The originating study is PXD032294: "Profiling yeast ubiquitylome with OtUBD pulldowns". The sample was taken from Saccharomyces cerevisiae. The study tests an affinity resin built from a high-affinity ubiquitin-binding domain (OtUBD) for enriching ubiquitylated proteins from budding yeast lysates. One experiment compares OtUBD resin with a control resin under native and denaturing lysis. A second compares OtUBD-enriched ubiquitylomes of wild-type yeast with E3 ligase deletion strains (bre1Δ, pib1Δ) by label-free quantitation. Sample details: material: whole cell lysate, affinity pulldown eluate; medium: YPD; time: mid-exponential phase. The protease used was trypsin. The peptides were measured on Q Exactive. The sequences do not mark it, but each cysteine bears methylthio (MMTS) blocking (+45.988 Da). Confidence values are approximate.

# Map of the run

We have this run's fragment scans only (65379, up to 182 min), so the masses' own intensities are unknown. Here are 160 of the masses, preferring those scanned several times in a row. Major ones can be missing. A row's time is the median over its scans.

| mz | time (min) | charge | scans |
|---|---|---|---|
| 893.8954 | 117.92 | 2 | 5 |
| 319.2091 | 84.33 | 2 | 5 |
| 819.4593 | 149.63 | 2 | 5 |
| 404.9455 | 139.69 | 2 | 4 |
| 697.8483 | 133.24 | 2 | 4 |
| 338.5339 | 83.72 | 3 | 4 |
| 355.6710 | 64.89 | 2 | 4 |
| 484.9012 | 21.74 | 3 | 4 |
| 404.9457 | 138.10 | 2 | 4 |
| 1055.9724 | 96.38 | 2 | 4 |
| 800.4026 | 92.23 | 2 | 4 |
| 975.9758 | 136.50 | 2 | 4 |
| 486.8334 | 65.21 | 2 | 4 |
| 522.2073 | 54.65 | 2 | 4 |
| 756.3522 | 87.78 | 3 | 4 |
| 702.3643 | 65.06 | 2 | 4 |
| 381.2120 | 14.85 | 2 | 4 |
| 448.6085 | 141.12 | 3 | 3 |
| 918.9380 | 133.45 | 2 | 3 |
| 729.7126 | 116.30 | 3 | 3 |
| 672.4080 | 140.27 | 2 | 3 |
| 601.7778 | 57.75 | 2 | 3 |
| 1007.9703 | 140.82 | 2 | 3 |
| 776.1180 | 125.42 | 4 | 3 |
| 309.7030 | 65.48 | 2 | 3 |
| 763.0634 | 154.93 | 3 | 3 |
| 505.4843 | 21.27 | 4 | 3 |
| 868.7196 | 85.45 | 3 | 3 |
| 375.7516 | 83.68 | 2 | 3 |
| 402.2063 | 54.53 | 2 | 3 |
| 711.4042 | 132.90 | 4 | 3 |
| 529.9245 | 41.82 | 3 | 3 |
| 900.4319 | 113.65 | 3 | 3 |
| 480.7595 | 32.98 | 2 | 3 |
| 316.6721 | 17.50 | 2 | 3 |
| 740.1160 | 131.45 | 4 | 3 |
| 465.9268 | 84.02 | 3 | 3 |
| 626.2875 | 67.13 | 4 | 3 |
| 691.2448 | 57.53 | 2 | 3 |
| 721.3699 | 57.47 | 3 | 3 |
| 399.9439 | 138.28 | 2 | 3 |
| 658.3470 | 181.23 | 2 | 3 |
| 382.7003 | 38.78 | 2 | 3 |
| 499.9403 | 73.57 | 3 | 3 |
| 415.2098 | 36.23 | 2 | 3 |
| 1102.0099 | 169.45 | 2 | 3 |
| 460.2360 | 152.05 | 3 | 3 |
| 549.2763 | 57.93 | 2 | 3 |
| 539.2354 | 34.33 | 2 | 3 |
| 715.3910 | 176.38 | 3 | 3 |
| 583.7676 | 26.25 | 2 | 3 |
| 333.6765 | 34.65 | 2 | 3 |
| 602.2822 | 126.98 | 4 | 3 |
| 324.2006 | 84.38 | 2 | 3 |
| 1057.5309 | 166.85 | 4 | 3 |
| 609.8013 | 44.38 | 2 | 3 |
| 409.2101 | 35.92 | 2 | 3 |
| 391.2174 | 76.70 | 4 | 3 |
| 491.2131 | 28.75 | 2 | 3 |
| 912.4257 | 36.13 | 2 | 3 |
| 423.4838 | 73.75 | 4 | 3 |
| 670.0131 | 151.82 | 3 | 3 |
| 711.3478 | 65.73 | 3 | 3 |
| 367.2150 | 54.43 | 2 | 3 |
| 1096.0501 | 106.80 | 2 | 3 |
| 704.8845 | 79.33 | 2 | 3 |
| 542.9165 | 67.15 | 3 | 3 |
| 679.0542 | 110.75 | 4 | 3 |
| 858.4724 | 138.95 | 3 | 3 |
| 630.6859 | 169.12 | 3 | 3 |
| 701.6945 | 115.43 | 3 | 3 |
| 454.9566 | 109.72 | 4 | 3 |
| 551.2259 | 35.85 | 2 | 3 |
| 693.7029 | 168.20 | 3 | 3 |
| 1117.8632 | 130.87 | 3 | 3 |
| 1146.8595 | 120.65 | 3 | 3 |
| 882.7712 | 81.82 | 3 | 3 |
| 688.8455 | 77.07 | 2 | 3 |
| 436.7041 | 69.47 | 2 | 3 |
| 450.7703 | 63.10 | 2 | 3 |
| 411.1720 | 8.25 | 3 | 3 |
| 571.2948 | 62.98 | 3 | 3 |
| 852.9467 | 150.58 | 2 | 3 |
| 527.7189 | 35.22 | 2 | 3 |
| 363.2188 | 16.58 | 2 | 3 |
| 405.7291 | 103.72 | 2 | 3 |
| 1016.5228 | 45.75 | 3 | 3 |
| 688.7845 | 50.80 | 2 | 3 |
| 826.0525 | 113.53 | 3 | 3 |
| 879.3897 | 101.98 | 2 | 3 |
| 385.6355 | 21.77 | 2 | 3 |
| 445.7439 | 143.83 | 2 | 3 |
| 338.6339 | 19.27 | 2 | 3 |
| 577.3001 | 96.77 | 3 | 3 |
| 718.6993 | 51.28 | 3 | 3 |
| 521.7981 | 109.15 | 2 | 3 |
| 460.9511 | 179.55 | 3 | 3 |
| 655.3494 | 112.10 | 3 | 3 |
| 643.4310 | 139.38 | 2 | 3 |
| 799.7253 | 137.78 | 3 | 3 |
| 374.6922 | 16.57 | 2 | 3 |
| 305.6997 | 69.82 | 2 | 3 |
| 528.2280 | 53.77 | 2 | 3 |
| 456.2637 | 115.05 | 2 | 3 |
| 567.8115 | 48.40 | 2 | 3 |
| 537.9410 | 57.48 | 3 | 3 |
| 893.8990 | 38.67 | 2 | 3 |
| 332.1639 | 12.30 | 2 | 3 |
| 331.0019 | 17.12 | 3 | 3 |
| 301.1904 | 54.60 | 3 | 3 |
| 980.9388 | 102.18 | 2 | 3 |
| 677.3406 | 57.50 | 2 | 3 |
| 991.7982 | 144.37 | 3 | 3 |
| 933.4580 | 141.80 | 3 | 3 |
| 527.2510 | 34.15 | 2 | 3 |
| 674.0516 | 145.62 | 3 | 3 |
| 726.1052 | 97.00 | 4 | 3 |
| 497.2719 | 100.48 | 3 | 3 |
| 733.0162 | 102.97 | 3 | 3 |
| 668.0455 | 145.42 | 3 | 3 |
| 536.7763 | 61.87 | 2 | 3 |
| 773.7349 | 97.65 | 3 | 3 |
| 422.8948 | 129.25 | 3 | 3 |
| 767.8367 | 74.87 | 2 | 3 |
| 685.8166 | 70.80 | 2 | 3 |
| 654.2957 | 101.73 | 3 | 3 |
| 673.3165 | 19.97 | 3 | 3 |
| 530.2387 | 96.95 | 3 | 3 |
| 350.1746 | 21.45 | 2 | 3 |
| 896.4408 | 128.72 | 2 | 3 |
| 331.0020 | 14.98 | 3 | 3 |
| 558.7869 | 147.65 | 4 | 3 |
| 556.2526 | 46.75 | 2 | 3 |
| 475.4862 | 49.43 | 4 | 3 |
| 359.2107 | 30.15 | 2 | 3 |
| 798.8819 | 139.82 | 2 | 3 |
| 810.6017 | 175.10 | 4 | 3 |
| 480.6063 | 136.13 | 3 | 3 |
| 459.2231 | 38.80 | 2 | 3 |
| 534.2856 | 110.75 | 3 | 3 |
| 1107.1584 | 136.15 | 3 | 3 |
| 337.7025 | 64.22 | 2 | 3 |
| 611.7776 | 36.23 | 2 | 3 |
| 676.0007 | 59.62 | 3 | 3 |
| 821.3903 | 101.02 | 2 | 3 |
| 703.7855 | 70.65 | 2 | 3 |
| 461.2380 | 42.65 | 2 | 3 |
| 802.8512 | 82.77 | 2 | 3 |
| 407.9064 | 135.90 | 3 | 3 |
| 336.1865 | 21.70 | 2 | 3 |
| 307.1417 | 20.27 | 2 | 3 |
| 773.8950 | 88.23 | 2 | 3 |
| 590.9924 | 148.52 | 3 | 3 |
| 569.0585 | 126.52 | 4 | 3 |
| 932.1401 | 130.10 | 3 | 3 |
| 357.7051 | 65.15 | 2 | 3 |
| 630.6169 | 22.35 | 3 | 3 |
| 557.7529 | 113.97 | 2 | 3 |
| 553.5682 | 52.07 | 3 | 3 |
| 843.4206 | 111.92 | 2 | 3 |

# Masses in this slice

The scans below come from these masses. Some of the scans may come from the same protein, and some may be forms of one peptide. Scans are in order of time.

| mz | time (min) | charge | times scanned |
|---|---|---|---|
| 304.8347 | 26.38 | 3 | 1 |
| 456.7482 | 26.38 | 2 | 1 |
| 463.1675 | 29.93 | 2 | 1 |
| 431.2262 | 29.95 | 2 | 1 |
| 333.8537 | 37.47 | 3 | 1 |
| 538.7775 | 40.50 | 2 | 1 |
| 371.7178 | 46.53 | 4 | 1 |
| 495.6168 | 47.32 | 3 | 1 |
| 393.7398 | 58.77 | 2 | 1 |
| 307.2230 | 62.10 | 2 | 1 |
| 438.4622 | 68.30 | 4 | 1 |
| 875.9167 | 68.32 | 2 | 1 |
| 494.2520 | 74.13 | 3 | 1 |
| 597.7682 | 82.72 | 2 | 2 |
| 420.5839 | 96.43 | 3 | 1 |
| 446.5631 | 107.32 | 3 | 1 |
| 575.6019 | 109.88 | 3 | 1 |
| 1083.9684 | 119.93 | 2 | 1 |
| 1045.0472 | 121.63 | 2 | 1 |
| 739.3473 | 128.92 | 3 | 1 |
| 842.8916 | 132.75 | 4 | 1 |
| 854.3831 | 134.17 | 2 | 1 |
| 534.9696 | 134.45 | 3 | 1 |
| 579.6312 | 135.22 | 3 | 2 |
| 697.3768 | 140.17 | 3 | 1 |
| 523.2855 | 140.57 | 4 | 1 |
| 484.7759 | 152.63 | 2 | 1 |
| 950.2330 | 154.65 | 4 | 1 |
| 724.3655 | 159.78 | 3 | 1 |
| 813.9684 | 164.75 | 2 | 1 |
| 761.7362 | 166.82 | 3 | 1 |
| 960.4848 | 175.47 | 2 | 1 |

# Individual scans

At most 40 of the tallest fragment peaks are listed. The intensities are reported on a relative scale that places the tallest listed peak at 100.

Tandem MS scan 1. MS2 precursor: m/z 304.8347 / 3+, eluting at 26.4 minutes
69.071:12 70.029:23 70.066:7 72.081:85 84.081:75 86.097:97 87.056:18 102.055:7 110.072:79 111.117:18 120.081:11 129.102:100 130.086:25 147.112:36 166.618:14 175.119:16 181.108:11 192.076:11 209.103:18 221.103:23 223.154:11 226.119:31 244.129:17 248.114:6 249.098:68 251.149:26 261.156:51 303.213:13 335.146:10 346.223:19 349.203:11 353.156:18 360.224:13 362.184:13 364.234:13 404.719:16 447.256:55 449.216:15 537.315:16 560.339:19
Sequence: SQHISVNK
Estimated confidence: 0.99
Could also be: none close
Protein: Catabolic L-serine/threonine dehydratase (CHA1, P25379)
Peak assignments:
* 129.10 = y1-H2O
* 86.10 = imm(L/I)
* 72.08 = imm(V)
* 110.07 = imm(H)
* 84.08 = imm(K-NH3)
* 447.26 = y4
* 261.16 = y2
* 147.11 = y1
* 251.15 = internal HI
* 130.09 = y1-NH3
* 560.34 = y5
* 353.16 = b3
* 87.06 = imm(N)
* 244.13 = y2-NH3
* 404.72 = y7-NH3²⁺
* 449.22 = b4-NH3
* 360.22 = y3
* 349.20 = y6²⁺
* 223.15 = internal HI-CO
* 335.15 = b3-H2O

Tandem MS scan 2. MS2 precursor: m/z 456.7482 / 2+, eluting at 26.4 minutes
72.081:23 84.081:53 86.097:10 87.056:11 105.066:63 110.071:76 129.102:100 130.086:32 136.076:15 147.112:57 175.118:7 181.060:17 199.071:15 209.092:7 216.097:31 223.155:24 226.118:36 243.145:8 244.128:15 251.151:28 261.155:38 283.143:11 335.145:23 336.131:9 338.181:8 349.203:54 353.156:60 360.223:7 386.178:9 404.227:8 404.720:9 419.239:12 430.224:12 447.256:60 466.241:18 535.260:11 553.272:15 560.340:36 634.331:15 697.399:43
The same neutral mass as scan 1, in a different charge state and at about the same time. The peaks in common include that scan's b3, y1, y2, y3, y4, y5 and y6²⁺.
Sequence: SQHISVNK
Estimated confidence: 0.99
Could also be: none close
Protein: Catabolic L-serine/threonine dehydratase (CHA1, P25379)
Peak assignments:
* 129.10 = y1-H2O
* 110.07 = imm(H)
* 447.26 = y4
* 353.16 = b3
* 147.11 = y1
* 349.20 = y6²⁺
* 84.08 = imm(K-NH3)
* 697.40 = y6
* 261.16 = y2
* 560.34 = y5
* 130.09 = y1-NH3
* 216.10 = b2
* 251.15 = internal HI
* 223.16 = internal HI-CO
* 72.08 = imm(V)
* 335.15 = b3-H2O
* 466.24 = b4
* 553.27 = b5
* 634.33 = b6-H2O
* 199.07 = b2-NH3
* 244.13 = y2-NH3
* 535.26 = b5-H2O
* 87.06 = imm(N)
* 86.10 = imm(L/I)
* 336.13 = b3-NH3
* 404.72 = y7-NH3²⁺
* 404.23 = y7-H2O²⁺
* 338.18 = internal HIS
* 243.15 = y2-H2O
* 360.22 = y3

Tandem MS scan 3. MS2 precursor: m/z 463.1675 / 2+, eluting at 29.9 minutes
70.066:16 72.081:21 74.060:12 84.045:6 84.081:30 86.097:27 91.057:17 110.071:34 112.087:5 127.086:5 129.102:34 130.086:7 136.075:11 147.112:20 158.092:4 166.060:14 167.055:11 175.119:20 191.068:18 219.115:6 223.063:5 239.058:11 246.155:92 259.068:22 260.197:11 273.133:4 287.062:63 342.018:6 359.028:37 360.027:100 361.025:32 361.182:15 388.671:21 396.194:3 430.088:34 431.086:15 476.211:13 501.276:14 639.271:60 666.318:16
Sequence: CHYDDAR
Estimated confidence: 0.99
Could also be: none close
Protein: Methionine--tRNA ligase, cytoplasmic (MES1, P00958)
Peak assignments:
* 246.16 = y2
* 287.06 = b2
* 639.27 = y5
* 110.07 = imm(H)
* 259.07 = a2
* 388.67 = y6²⁺
* 175.12 = y1
* 361.18 = y3
* 476.21 = y4
* 136.08 = imm(Y)
* 112.09 = imm(R-NH3)
* 158.09 = y1-NH3

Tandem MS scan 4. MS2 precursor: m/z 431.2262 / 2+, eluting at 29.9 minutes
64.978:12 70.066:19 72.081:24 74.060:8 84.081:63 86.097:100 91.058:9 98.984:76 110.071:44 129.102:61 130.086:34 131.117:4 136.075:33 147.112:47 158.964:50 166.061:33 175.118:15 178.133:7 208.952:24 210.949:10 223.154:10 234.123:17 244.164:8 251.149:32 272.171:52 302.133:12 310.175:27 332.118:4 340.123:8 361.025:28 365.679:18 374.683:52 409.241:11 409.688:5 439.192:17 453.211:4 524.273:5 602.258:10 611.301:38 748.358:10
Sequence: IHSDVYK
Estimated confidence: 0.99
Could also be: none close
Protein: Methionine--tRNA ligase, cytoplasmic (MES1, P00958)
Peak assignments:
* 86.10 = imm(L/I)
* 84.08 = imm(K-NH3)
* 129.10 = y1-H2O
* 374.68 = y6²⁺
* 147.11 = y1
* 110.07 = imm(H)
* 611.30 = y5
* 130.09 = y1-NH3
* 136.08 = imm(Y)
* 251.15 = b2
* 310.18 = y2
* 72.08 = imm(V)
* 365.68 = y6-H2O²⁺
* 439.19 = internal HSDV
* 302.13 = internal SDV
* 409.24 = y3
* 223.15 = a2
* 748.36 = y6
* 340.12 = internal HSD
* 524.27 = y4
* 453.21 = b4

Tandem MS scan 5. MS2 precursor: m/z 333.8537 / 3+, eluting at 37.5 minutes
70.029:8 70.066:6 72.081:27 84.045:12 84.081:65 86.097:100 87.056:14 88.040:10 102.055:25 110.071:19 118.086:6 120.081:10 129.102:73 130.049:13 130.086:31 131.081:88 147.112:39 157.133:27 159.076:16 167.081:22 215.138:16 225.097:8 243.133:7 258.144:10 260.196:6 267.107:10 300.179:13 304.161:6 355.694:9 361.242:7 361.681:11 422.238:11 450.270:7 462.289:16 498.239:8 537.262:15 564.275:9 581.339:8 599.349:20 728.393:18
Sequence: SAIEHTTLK
Estimated confidence: 0.99
Could also be: none close
Protein: DNA-directed RNA polymerase II subunit RPB1 (RPO21, P04050)
Peak assignments:
* 86.10 = imm(L/I)
* 131.08 = a2
* 129.10 = y1-H2O
* 84.08 = imm(K-NH3)
* 147.11 = y1
* 130.09 = y1-NH3
* 102.06 = imm(E)
* 599.35 = y5
* 110.07 = imm(H)
* 728.39 = y6
* 462.29 = y4
* 159.08 = b2
* 215.14 = internal TL
* 300.18 = y5²⁺
* 84.05 = imm(E-H2O)
* 267.11 = internal EH
* 355.69 = y6-H2O²⁺
* 581.34 = y5-H2O
* 243.13 = internal IE
* 361.24 = y3
* 260.20 = y2

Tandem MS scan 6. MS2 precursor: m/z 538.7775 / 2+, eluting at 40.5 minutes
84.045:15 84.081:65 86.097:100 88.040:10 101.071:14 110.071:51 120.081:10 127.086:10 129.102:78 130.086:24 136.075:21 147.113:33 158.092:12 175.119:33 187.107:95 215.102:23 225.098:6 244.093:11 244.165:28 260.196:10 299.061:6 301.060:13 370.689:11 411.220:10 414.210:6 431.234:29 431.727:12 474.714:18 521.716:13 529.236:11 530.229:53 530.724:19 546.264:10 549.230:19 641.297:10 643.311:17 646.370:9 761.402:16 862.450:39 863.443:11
Sequence: DVTDEEKLK
Estimated confidence: 0.99
Could also be: none close
Protein: Clustered mitochondria protein 1 (CLU1, Q03690)
Peak assignments:
* 86.10 = imm(L/I)
* 187.11 = a2
* 129.10 = y1-H2O
* 84.08 = imm(K-NH3)
* 862.45 = y7
* 147.11 = y1
* 130.09 = y1-NH3
* 215.10 = b2
* 761.40 = y6
* 84.05 = imm(E-H2O)
* 431.73 = y7²⁺
* 88.04 = a1
* 260.20 = y2
* 646.37 = y5

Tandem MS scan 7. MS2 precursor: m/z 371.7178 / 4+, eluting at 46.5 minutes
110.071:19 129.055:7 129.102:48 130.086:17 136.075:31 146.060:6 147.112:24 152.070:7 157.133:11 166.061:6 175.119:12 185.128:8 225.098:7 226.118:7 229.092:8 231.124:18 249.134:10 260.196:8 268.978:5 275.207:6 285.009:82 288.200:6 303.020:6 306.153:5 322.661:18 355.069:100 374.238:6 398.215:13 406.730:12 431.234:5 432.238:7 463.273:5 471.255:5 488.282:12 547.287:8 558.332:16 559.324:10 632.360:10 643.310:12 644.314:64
Sequence: KHPAHLQLANNLK
Estimated confidence: 0.99
Could also be: none close
Protein: Methionine--tRNA ligase, cytoplasmic (MES1, P00958)
Peak assignments:
* 129.10 = y1-H2O
* 147.11 = y1
* 110.07 = imm(H)
* 130.09 = y1-NH3
* 398.22 = b7-NH3²⁺
* 488.28 = y4
* 406.73 = b7²⁺
* 249.13 = b2-NH3
* 559.32 = y5
* 260.20 = y2
* 374.24 = y3
* 306.15 = internal HPA
* 471.26 = y4-NH3
* 463.27 = b8²⁺

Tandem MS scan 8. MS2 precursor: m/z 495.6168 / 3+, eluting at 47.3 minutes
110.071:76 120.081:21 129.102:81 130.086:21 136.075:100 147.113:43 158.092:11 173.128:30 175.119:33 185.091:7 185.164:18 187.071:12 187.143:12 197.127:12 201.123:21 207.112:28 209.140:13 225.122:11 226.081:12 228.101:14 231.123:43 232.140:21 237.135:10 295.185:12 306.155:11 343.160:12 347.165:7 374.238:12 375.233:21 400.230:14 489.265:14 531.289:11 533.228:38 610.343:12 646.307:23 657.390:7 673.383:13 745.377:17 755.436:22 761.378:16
Against scan 7, this peptide measures about 0.99 Da heavier. The peaks in common include scan 7's y1 and y3. Shifted by that mass: scan 7's y4 to 489.27.
Sequence: KHPAHLQLAN[Deamidated]NLK
Estimated confidence: 0.80
Could also be: none close
Protein: Methionine--tRNA ligase, cytoplasmic (MES1, P00958), if the peptide is right
Peak assignments:
* 129.10 = y1-H2O
* 110.07 = imm(H)
* 147.11 = y1
* 130.09 = y1-NH3
* 489.27 = y4
* 673.38 = y6
* 374.24 = y3
* 610.34 = y11²⁺
* 343.16 = internal N[Deamidated]NL
* 306.16 = internal HPA

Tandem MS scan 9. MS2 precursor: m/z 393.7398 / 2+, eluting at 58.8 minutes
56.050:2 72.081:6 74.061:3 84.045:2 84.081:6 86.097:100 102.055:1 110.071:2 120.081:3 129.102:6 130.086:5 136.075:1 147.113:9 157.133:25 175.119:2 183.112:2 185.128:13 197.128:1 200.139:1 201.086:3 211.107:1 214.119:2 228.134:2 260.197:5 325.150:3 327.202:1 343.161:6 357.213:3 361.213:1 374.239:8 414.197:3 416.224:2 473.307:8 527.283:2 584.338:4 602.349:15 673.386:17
Sequence: LAEVNLK
Estimated confidence: 0.99
Could also be: none close
Protein: DNA-directed RNA polymerase II subunit RPB1 (RPO21, P04050)
Peak assignments:
* 86.10 = imm(L/I)
* 157.13 = a2
* 673.39 = y6
* 602.35 = y5
* 185.13 = b2
* 147.11 = y1
* 473.31 = y4
* 374.24 = y3
* 343.16 = internal EVN
* 84.08 = imm(K-NH3)
* 129.10 = y1-H2O
* 72.08 = imm(V)
* 260.20 = y2
* 130.09 = y1-NH3
* 584.34 = y5-H2O
* 357.21 = y3-NH3
* 201.09 = internal AE
* 414.20 = internal AEVN
* 325.15 = internal EVN-H2O
* 214.12 = internal VN
* 527.28 = b5
* 228.13 = internal NL
* 84.05 = imm(E-H2O)
* 102.06 = imm(E)
* 200.14 = internal NL-CO
* 327.20 = internal VNL

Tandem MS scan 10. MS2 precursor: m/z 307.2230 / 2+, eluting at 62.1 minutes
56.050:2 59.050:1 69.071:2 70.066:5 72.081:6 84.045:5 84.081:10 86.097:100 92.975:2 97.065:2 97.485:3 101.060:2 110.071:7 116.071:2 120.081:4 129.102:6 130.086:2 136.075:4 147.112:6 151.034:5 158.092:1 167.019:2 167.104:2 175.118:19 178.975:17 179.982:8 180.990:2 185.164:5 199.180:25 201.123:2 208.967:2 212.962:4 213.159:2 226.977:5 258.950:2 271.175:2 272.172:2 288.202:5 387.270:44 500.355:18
Sequence: none found

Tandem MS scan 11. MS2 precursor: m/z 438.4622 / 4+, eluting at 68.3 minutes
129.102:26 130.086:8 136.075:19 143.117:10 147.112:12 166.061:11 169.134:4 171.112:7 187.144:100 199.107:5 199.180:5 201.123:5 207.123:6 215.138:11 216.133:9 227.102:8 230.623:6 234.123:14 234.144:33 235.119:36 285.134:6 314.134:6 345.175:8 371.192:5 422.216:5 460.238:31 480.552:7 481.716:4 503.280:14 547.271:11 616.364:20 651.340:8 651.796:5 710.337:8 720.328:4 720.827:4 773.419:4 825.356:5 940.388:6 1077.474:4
Sequence: TLPHFSKDDYSPESK
Estimated confidence: 0.99
Could also be: none close
Protein: DNA-directed RNA polymerase II subunit RPB1 (RPO21, P04050)
Peak assignments:
* 187.14 = a2
* 235.12 = internal PH
* 234.14 = y2
* 460.24 = y4
* 129.10 = y1-H2O
* 136.08 = imm(Y)
* 147.11 = y1
* 215.14 = b2
* 547.27 = y5
* 216.13 = y2-H2O
* 227.10 = internal PE
* 710.34 = y6
* 130.09 = y1-NH3
* 345.18 = y3-H2O
* 480.55 = y12³⁺
* 230.62 = y4²⁺
* 314.13 = internal SPE
* 285.13 = internal HF
* 207.12 = internal PH-CO
* 940.39 = y8
* 651.80 = y11²⁺
* 825.36 = y7
* 199.11 = internal PE-CO
* 720.83 = y12²⁺ 13C
* 720.33 = y12²⁺

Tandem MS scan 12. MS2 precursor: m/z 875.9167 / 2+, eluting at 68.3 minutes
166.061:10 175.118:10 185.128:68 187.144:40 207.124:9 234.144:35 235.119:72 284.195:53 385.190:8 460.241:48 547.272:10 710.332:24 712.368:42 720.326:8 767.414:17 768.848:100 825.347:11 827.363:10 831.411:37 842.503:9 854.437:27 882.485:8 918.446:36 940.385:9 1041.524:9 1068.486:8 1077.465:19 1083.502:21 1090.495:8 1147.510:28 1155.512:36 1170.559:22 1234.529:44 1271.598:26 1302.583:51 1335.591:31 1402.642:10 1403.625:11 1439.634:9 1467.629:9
Same neutral mass as scan 11, at another charge and at about the same time. Shared peaks include scan 11's y2, y4, y5, y6, y8 and y12²⁺.
Sequence: TLPHFSKDDYSPESK
Estimated confidence: 0.99
Could also be: none close
Protein: DNA-directed RNA polymerase II subunit RPB1 (RPO21, P04050)
Peak assignments:
* 768.85 = y13²⁺
* 235.12 = internal PH
* 284.20 = a3
* 1302.58 = y11
* 460.24 = y4
* 187.14 = a2
* 1155.51 = y10
* 234.14 = y2
* 710.33 = y6
* 547.27 = y5
* 1439.63 = y12
* 940.39 = y8
* 207.12 = internal PH-CO
* 720.33 = y12²⁺
* 1068.49 = y9

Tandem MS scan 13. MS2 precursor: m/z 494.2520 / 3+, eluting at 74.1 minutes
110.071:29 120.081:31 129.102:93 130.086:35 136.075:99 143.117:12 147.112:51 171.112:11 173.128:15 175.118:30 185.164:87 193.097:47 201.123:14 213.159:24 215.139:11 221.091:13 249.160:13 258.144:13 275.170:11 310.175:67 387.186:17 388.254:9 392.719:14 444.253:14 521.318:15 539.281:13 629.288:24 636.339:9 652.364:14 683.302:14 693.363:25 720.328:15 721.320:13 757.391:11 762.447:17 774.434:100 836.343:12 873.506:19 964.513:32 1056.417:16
Sequence: no peptide assigned

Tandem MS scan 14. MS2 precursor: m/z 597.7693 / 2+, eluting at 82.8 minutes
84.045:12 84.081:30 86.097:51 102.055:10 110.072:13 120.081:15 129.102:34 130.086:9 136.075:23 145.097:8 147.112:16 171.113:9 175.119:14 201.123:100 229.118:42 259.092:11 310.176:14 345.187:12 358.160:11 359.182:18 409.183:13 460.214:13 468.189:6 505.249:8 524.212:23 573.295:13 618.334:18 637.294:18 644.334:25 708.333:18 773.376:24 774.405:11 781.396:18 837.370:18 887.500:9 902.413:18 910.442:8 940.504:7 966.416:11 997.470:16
Sequence: DLEEALDSM[Oxidation]R
Estimated confidence: 0.99
Could also be: none close
Protein: Catabolic L-serine/threonine dehydratase (CHA1, P25379)
Peak assignments:
* 201.12 = a2
* 86.10 = imm(L/I)
* 229.12 = b2
* 644.33 = y6-CH4SO
* 773.38 = y7-CH4SO
* 524.21 = y4
* 637.29 = y5
* 837.37 = y7
* 902.41 = y8-CH4SO
* 708.33 = y6
* 175.12 = y1
* 573.30 = y5-CH4SO
* 409.18 = y3
* 460.21 = y4-CH4SO
* 345.19 = y3-CH4SO
* 84.05 = imm(E-H2O)
* 966.42 = y8
* 259.09 = internal EE
* 358.16 = b3
* 102.06 = imm(E)

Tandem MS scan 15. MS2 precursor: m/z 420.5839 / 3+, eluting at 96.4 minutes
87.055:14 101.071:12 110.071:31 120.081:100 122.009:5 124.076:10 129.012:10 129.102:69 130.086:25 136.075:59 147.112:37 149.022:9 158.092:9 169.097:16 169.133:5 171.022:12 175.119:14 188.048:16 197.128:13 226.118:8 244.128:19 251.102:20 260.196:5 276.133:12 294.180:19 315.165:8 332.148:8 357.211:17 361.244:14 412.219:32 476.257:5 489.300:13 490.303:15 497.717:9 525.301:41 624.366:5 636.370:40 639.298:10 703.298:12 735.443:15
Sequence: KDPAIVFQTLK
Estimated confidence: 0.99
Could also be: none close
Protein: Transgelin (SCP1, Q08873)
Peak assignments:
* 120.08 = imm(F)
* 129.10 = y1-H2O
* 525.30 = b5
* 636.37 = y5
* 147.11 = y1
* 412.22 = b4
* 130.09 = y1-NH3
* 244.13 = b2
* 169.10 = internal PA
* 735.44 = y6
* 361.24 = y3
* 489.30 = y4
* 276.13 = internal FQ
* 101.07 = imm(Q)
* 226.12 = b2-H2O
* 260.20 = y2
* 624.37 = b6

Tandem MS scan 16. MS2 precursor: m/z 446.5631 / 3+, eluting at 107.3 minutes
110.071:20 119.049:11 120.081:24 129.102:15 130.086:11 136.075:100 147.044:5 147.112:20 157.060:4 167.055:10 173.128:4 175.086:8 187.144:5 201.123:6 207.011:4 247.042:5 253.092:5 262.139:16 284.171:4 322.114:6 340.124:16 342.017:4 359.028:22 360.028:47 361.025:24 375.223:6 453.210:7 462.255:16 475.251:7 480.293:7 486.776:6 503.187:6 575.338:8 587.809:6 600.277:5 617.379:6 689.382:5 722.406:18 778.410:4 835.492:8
Sequence: YSDHIFLSLDK
Estimated confidence: 0.99
Could also be: none close
Protein: Methionine--tRNA ligase, cytoplasmic (MES1, P00958)
Peak assignments:
* 136.08 = imm(Y)
* 120.08 = imm(F)
* 147.11 = y1
* 110.07 = imm(H)
* 722.41 = y6
* 462.26 = y4
* 262.14 = y2
* 340.12 = internal SDH
* 129.10 = y1-H2O
* 130.09 = y1-NH3
* 575.34 = y5
* 835.49 = y7
* 453.21 = internal SDHI
* 201.12 = internal LS
* 587.81 = y10²⁺
* 503.19 = b4
* 322.11 = internal SDH-H2O
* 375.22 = y3
* 486.78 = y8²⁺
* 253.09 = internal DH
* 173.13 = internal LS-CO

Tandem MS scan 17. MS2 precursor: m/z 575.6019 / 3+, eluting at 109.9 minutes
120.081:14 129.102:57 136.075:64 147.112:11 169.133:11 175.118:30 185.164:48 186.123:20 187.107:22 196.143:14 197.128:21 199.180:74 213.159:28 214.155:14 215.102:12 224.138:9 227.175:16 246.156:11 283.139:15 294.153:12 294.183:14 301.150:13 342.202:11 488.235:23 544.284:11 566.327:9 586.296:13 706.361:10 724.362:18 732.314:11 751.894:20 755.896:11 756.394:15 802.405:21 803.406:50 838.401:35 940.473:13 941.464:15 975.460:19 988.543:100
Sequence: QLYCPVHNSYLADR
Estimated confidence: 0.90
Could also be: none close
Protein: Methionine--tRNA ligase, cytoplasmic (MES1, P00958)
Peak assignments:
* 136.08 = imm(Y)
* 838.40 = y7
* 175.12 = y1
* 488.24 = y8²⁺
* 975.46 = y8
* 724.36 = y6
* 214.16 = a2
* 586.30 = y10²⁺
* 732.31 = b6-H2O
* 224.14 = b2-H2O

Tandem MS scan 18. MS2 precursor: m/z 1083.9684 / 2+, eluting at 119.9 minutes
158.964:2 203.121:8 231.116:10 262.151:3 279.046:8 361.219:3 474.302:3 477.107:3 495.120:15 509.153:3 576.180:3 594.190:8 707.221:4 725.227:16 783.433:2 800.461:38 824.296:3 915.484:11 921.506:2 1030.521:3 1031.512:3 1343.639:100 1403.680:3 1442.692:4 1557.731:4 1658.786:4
Sequence: MVCETDVPSEDDPTQLVSR
Estimated confidence: 0.99
Could also be: none close
Protein: DNA-directed RNA polymerase II subunit RPB1 (RPO21, P04050)
Peak assignments:
* 1343.64 = y12
* 800.46 = y7
* 725.23 = b6
* 495.12 = internal CETD
* 915.48 = y8
* 231.12 = b2
* 279.05 = internal CE
* 203.12 = a2
* 1557.73 = y14
* 1442.69 = y13
* 1658.79 = y15
* 707.22 = b6-H2O
* 1030.52 = y9
* 262.15 = y2
* 824.30 = b7
* 509.15 = b4
* 361.22 = y3
* 474.30 = y4
* 783.43 = y7-NH3

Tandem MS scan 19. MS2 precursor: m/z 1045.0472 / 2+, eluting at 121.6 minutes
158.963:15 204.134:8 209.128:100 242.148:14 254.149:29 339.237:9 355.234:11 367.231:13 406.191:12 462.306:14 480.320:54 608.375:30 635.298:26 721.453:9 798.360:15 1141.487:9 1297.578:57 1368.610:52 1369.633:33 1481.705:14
Sequence: unidentified

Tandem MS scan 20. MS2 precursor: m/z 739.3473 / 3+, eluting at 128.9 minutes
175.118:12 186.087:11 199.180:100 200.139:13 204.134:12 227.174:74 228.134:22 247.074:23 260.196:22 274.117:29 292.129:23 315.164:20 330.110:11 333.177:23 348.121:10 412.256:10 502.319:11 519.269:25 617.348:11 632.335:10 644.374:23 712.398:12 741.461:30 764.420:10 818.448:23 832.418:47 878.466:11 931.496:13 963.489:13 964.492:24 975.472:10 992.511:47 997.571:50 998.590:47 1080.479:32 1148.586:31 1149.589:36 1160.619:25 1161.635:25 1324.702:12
Sequence: GSFINIAQM[Oxidation]SACVGQQSVEGK
Estimated confidence: 0.90
Could also be: none close
Protein: DNA-directed RNA polymerase II subunit RPB1 (RPO21, P04050)
Peak assignments:
* 832.42 = y8
* 1080.48 = y10
* 274.12 = b3-H2O
* 333.18 = y3
* 292.13 = b3
* 315.16 = y3-H2O
* 931.50 = y9
* 204.13 = y2
* 632.34 = b6
* 412.26 = internal INIA

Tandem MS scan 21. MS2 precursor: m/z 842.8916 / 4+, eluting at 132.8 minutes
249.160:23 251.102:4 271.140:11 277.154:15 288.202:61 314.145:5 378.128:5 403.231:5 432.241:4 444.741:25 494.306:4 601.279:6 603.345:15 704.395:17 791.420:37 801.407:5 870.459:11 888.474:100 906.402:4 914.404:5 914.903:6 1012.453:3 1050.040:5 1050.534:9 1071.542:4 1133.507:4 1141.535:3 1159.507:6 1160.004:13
Sequence: IYFTEKDDNKTNNEDLFDDYPSTSLDIR
Estimated confidence: 0.90
Could also be: none close
Protein: Mediator of RNA polymerase II transcription subunit 5 (NUT1, P53114)
Peak assignments:
* 888.47 = y8
* 288.20 = y2
* 791.42 = y7
* 444.74 = y8²⁺
* 249.16 = a2
* 704.40 = y6
* 603.35 = y5
* 277.15 = b2
* 1160.00 = b19²⁺ 13C
* 870.46 = y8-H2O
* 601.28 = internal PSTSLD
* 914.90 = b15²⁺ 13C
* 1159.51 = b19²⁺
* 403.23 = y3
* 378.13 = internal FDD
* 914.40 = b15²⁺
* 1012.45 = b8

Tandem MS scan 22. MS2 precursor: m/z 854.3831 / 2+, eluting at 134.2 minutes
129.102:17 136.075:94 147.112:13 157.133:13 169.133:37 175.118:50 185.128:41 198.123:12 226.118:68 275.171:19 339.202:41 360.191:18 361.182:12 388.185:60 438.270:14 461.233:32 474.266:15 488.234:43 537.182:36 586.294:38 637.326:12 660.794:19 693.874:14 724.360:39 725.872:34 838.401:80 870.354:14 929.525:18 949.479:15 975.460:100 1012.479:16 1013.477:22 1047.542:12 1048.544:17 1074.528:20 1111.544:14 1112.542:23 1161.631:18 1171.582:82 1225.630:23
Against scan 17, the neutral mass is about 17.03 Da lighter. The peaks in common include scan 17's y1, y6, y7, y8, y8²⁺ and y10²⁺.
Sequence: [Gln->pyro-Glu]-QLYCPVHNSYLADR
Estimated confidence: 0.99
Could also be: none close
Protein: Methionine--tRNA ligase, cytoplasmic (MES1, P00958)
Peak assignments:
* 975.46 = y8
* 136.08 = imm(Y)
* 1171.58 = y10
* 838.40 = y7
* 388.19 = b3
* 175.12 = y1
* 488.23 = y8²⁺
* 185.13 = internal LA
* 724.36 = y6
* 586.29 = y10²⁺
* 537.18 = b4
* 1074.53 = y9
* 660.79 = y11²⁺
* 360.19 = a3
* 474.27 = y4
* 870.35 = b7
* 157.13 = internal LA-CO
* 361.18 = y3
* 637.33 = y5

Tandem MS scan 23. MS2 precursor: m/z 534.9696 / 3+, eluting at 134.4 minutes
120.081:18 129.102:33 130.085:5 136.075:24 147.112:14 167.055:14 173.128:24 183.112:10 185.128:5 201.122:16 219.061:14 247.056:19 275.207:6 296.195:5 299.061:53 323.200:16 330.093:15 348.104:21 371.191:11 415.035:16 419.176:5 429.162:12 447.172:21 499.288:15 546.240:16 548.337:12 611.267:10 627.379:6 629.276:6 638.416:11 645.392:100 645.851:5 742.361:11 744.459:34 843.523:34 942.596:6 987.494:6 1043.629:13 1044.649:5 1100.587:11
Sequence: LSLPCTVVVPTATKK
Estimated confidence: 0.99
Could also be: none close
Protein: Catabolic L-serine/threonine dehydratase (CHA1, P25379)
Peak assignments:
* 645.39 = y6
* 843.52 = y8
* 744.46 = y7
* 129.10 = y1-H2O
* 173.13 = a2
* 447.17 = internal SLPC
* 348.10 = internal PCT
* 247.06 = internal PC
* 323.20 = y6²⁺
* 201.12 = b2
* 546.24 = internal PCTVV
* 499.29 = internal PTATK
* 330.09 = internal PCT-H2O
* 147.11 = y1
* 219.06 = internal PC-CO
* 548.34 = y5
* 371.19 = internal PTAT
* 742.36 = b7-H2O
* 183.11 = b2-H2O
* 942.60 = y9
* 627.38 = y6-H2O
* 275.21 = y2
* 296.20 = b3-H2O
* 130.09 = y1-NH3

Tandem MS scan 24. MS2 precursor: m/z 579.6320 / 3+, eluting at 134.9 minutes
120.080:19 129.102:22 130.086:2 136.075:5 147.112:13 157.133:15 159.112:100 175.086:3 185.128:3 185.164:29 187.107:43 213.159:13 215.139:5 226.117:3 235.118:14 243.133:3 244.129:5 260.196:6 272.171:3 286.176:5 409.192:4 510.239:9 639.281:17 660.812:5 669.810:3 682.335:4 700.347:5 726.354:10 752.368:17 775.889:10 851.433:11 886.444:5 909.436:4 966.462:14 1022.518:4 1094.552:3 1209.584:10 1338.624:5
Sequence: SVVIEDKDVIETCLK
Estimated confidence: 0.99
Could also be: none close
Protein: Catabolic L-serine/threonine dehydratase (CHA1, P25379)
Peak assignments:
* 159.11 = a2
* 187.11 = b2
* 185.16 = internal VI-CO
* 129.10 = y1-H2O
* 639.28 = y5
* 752.37 = y6
* 966.46 = y8
* 213.16 = internal VI
* 147.11 = y1
* 851.43 = y7
* 775.89 = y13²⁺
* 726.35 = y12²⁺
* 1209.58 = y10
* 510.24 = y4
* 260.20 = y2
* 215.14 = internal IE-CO
* 660.81 = y11-H2O²⁺
* 886.44 = b8
* 1338.62 = y11
* 244.13 = internal DK
* 286.18 = b3
* 409.19 = y3
* 669.81 = y11²⁺
* 1094.55 = y9
* 243.13 = internal IE
* 130.09 = y1-NH3

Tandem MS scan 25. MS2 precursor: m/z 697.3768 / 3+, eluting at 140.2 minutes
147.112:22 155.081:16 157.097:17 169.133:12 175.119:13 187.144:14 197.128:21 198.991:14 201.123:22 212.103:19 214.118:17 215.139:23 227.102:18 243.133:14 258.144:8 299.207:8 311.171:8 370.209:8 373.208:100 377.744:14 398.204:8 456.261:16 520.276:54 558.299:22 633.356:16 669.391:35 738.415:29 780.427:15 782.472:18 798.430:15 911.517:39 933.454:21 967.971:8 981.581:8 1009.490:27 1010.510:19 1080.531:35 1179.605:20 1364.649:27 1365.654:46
Sequence: KKDTPVIEVADNFIFPEK
Estimated confidence: 0.99
Could also be: none close
Protein: Catabolic L-serine/threonine dehydratase (CHA1, P25379)
Peak assignments:
* 373.21 = y3
* 520.28 = y4
* 911.52 = b8
* 1080.53 = y9
* 669.39 = b6
* 1009.49 = y8
* 215.14 = internal IE-CO
* 147.11 = y1
* 197.13 = internal PV
* 1179.61 = y10
* 227.10 = internal PE
* 782.47 = b7
* 456.26 = b8²⁺
* 633.36 = y5
* 780.43 = y6
* 243.13 = internal IE
* 169.13 = internal PV-CO
* 258.14 = y2-H2O

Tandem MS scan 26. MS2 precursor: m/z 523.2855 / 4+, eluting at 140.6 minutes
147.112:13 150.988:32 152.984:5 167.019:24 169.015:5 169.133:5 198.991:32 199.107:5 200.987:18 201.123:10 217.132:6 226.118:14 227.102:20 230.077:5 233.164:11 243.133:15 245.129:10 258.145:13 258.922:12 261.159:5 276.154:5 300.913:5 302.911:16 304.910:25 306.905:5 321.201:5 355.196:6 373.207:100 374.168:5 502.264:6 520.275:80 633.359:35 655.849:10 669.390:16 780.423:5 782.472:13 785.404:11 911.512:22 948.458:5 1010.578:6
Same neutral mass as scan 25, in a different charge state and at about the same time. Shared peaks include that scan's b6, b7, b8, y1, y3, y4, y5 and y6.
Sequence: KKDTPVIEVADNFIFPEK
Estimated confidence: 0.99
Could also be: none close
Protein: Catabolic L-serine/threonine dehydratase (CHA1, P25379)
Peak assignments:
* 373.21 = y3
* 520.28 = y4
* 633.36 = y5
* 911.51 = b8
* 227.10 = internal PE
* 669.39 = b6
* 243.13 = internal IE
* 258.15 = y2-H2O
* 782.47 = b7
* 147.11 = y1
* 233.16 = internal FI-CO
* 655.85 = b12²⁺
* 245.13 = internal FP
* 217.13 = internal FP-CO
* 502.26 = y4-H2O
* 1010.58 = b9
* 355.20 = b3-NH3
* 199.11 = internal TP
* 276.15 = y2
* 780.42 = y6
* 230.08 = internal DN
* 374.17 = internal FPE
* 261.16 = internal FI

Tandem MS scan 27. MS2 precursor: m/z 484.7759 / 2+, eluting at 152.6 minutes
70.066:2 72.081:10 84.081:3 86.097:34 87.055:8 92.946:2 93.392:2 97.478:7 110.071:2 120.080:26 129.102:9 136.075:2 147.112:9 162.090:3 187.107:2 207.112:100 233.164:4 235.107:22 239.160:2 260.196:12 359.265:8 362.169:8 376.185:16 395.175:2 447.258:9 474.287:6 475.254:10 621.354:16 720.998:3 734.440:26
Sequence: SFLFDVLK
Estimated confidence: 0.99
Could also be: none close
Protein: Mediator of RNA polymerase II transcription subunit 5 (NUT1, P53114)
Peak assignments:
* 207.11 = a2
* 86.10 = imm(L/I)
* 734.44 = y6
* 120.08 = imm(F)
* 235.11 = b2
* 376.19 = internal LFD
* 621.35 = y5
* 260.20 = y2
* 72.08 = imm(V)
* 475.25 = internal LFDV
* 129.10 = y1-H2O
* 147.11 = y1
* 359.27 = y3
* 362.17 = internal FDV
* 474.29 = y4
* 84.08 = imm(K-NH3)

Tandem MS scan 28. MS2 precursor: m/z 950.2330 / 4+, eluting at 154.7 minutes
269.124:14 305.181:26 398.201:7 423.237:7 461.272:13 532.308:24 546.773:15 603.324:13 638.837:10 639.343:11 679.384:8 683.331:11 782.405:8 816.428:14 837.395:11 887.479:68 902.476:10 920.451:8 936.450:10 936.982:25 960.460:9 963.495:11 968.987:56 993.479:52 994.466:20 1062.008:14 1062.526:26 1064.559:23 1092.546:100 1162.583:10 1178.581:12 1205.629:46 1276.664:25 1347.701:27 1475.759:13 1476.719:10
Sequence: SVVHPGEMVGVLAAQSIGEPATQM[Oxidation]TLNTFHFAGVASK
Estimated confidence: 0.99
Could also be: none close
Protein: DNA-directed RNA polymerase II subunit RPB1 (RPO21, P04050)
Peak assignments:
* 1092.55 = b11
* 968.99 = y18²⁺
* 993.48 = b10
* 1205.63 = b12
* 1347.70 = b14
* 305.18 = y3
* 936.98 = y18-CH4SO²⁺
* 1276.66 = b13
* 532.31 = y6
* 1064.56 = y10
* 546.77 = b11²⁺
* 1062.01 = y20²⁺
* 816.43 = y8
* 603.32 = b12²⁺
* 461.27 = y5
* 1475.76 = b15
* 1178.58 = y11
* 963.50 = y9
* 639.34 = b13²⁺ 13C
* 837.40 = b8
* 638.84 = b13²⁺
* 936.45 = b9
* 960.46 = y18-NH3²⁺
* 920.45 = y17²⁺
* 679.38 = y7
* 423.24 = b4
* 398.20 = internal PATQ

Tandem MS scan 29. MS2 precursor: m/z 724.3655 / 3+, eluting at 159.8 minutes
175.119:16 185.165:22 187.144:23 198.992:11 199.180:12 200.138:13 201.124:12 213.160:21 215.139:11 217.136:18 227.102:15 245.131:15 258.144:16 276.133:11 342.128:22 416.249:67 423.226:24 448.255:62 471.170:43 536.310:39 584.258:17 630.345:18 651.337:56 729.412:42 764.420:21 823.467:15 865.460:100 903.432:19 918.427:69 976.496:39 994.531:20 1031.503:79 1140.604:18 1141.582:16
Sequence: KYGVPEDELFQTIDLFEK
Estimated confidence: 0.90
Could also be: none close
Protein: Transgelin (SCP1, Q08873)
Peak assignments:
* 865.46 = y7
* 1031.50 = b9
* 918.43 = b8
* 448.26 = b4
* 651.34 = y5
* 471.17 = internal PEDE
* 536.31 = y4
* 976.50 = y8-NH3
* 423.23 = y3
* 187.14 = internal TI-CO
* 342.13 = internal PED
* 764.42 = y6
* 903.43 = y15-NH3²⁺
* 1140.60 = y9
* 584.26 = internal PEDEL
* 258.14 = y2-H2O
* 227.10 = internal PE
* 215.14 = internal TI
* 276.13 = internal FQ

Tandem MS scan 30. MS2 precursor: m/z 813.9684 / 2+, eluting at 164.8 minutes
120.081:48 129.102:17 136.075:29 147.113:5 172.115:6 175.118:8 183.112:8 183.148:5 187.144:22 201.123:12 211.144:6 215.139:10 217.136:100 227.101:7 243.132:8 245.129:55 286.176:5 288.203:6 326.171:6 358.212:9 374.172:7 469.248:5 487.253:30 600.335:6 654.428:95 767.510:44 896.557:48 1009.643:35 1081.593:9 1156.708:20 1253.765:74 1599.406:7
Sequence: MIEPFLEIPVGIIR
Estimated confidence: 0.99
Could also be: none close
Protein: Trafficking protein particle complex subunit 33 (TRS33, Q99394)
Peak assignments:
* 217.14 = a2
* 654.43 = y6
* 1253.77 = y11
* 245.13 = b2
* 120.08 = imm(F)
* 896.56 = y8
* 767.51 = y7
* 1009.64 = y9
* 487.25 = internal IEPF
* 1156.71 = y10
* 215.14 = internal IE-CO
* 358.21 = internal PFL
* 243.13 = internal IE
* 175.12 = y1
* 227.10 = internal EP
* 374.17 = b3
* 600.34 = internal PFLEI
* 211.14 = internal IP
* 288.20 = y2
* 183.15 = internal IP-CO

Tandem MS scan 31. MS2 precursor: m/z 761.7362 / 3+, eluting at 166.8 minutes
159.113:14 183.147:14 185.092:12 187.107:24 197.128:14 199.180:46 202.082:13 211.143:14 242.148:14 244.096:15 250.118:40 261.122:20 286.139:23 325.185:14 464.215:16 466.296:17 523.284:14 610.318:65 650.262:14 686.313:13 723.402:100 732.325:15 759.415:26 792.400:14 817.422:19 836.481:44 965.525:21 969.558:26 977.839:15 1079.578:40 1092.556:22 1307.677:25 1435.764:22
Sequence: VSNYDGLVKDINEILSNYVK
Estimated confidence: 0.99
Could also be: none close
Protein: Methionine--tRNA ligase, cytoplasmic (MES1, P00958)
Peak assignments:
* 723.40 = y6
* 610.32 = y5
* 836.48 = y7
* 1079.58 = y9
* 759.42 = y13-NH3²⁺
* 1307.68 = y11
* 187.11 = b2
* 286.14 = internal DGL
* 1435.76 = y12
* 1092.56 = y19²⁺
* 965.53 = y8
* 464.22 = b4
* 732.33 = b7-NH3
* 159.11 = a2
* 523.28 = y4
* 202.08 = internal SN

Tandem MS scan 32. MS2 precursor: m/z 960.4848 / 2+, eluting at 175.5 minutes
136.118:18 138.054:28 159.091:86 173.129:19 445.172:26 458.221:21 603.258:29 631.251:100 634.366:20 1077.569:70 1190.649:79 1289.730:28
Sequence: [Gln->pyro-Glu]-QAFDWVLSNIEAQFLR
Estimated confidence: 0.90
Could also be: none close
Protein: DNA-directed RNA polymerase II subunit RPB1 (RPO21, P04050)
Peak assignments:
* 631.25 = b5
* 159.09 = imm(W)
* 1190.65 = y10
* 1077.57 = y9
* 603.26 = a5
* 1289.73 = y11
* 445.17 = b4
* 634.37 = y5

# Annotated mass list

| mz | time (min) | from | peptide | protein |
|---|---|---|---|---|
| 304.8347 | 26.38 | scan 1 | SQHISVNK | CHA1 |
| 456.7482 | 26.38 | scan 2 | SQHISVNK | CHA1 |
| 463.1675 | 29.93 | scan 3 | CHYDDAR | MES1 |
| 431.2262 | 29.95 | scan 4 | IHSDVYK | MES1 |
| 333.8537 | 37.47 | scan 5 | SAIEHTTLK | RPO21 |
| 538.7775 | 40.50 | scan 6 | DVTDEEKLK | CLU1 |
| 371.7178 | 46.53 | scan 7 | KHPAHLQLANNLK | MES1 |
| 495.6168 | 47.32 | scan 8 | KHPAHLQLAN[Deamidated]NLK (uncertain) | MES1, if the peptide is right |
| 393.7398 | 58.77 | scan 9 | LAEVNLK | RPO21 |
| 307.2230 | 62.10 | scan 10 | unknown | - |
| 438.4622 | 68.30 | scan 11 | TLPHFSKDDYSPESK | RPO21 |
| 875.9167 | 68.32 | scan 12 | TLPHFSKDDYSPESK | RPO21 |
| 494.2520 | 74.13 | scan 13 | unknown | - |
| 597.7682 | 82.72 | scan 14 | DLEEALDSM[Oxidation]R | CHA1 |
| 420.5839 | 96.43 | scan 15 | KDPAIVFQTLK | SCP1 |
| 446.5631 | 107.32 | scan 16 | YSDHIFLSLDK | MES1 |
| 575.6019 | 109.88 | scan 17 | QLYCPVHNSYLADR | MES1 |
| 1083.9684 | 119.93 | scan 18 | MVCETDVPSEDDPTQLVSR | RPO21 |
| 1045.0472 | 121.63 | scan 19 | unknown | - |
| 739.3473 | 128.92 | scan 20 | GSFINIAQM[Oxidation]SACVGQQSVEGK | RPO21 |
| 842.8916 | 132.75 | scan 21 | IYFTEKDDNKTNNEDLFDDYPSTSLDIR | NUT1 |
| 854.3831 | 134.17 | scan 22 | [Gln->pyro-Glu]-QLYCPVHNSYLADR | MES1 |
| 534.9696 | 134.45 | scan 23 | LSLPCTVVVPTATKK | CHA1 |
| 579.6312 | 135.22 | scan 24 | SVVIEDKDVIETCLK | CHA1 |
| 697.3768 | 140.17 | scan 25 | KKDTPVIEVADNFIFPEK | CHA1 |
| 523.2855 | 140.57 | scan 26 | KKDTPVIEVADNFIFPEK | CHA1 |
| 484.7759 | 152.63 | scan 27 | SFLFDVLK | NUT1 |
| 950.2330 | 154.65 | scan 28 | SVVHPGEMVGVLAAQSIGEPATQM[Oxidation]TLNTFHFAGVASK | RPO21 |
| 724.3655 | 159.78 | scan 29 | KYGVPEDELFQTIDLFEK | SCP1 |
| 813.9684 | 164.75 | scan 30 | MIEPFLEIPVGIIR | TRS33 |
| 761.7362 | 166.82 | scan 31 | VSNYDGLVKDINEILSNYVK | MES1 |
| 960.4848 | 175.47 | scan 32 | [Gln->pyro-Glu]-QAFDWVLSNIEAQFLR | RPO21 |

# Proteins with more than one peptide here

- Scans 1, 2, 14, 23, 24, 25 and 26: 5 peptides of Catabolic L-serine/threonine dehydratase (CHA1, P25379). These scans cover residues 81-95, 165-172, 257-271 and 325-352 of its 360 residues.
- Scans 3, 4, 7, 16, 17, 22 and 31: 6 peptides of Methionine--tRNA ligase, cytoplasmic (MES1, P00958). These scans cover residues 12-24, 271-277, 318-331, 340-346, 378-388 and 609-628 of its 751 residues. Scan 8 may belong here too.
- Scans 5, 9, 11, 12, 18, 20, 28 and 32: 7 peptides of DNA-directed RNA polymerase II subunit RPB1 (RPO21, P04050). These scans cover residues 146-164, 732-738, 753-773, 783-797, 1040-1092 and 1136-1144 of its 1733 residues.
- Scans 15 and 29: 2 peptides of Transgelin (SCP1, Q08873). These scans cover residues 102-130 of its 200 residues.
- Scans 21 and 27: 2 peptides of Mediator of RNA polymerase II transcription subunit 5 (NUT1, P53114). These scans cover residues 413-440 and 931-938 of its 1132 residues.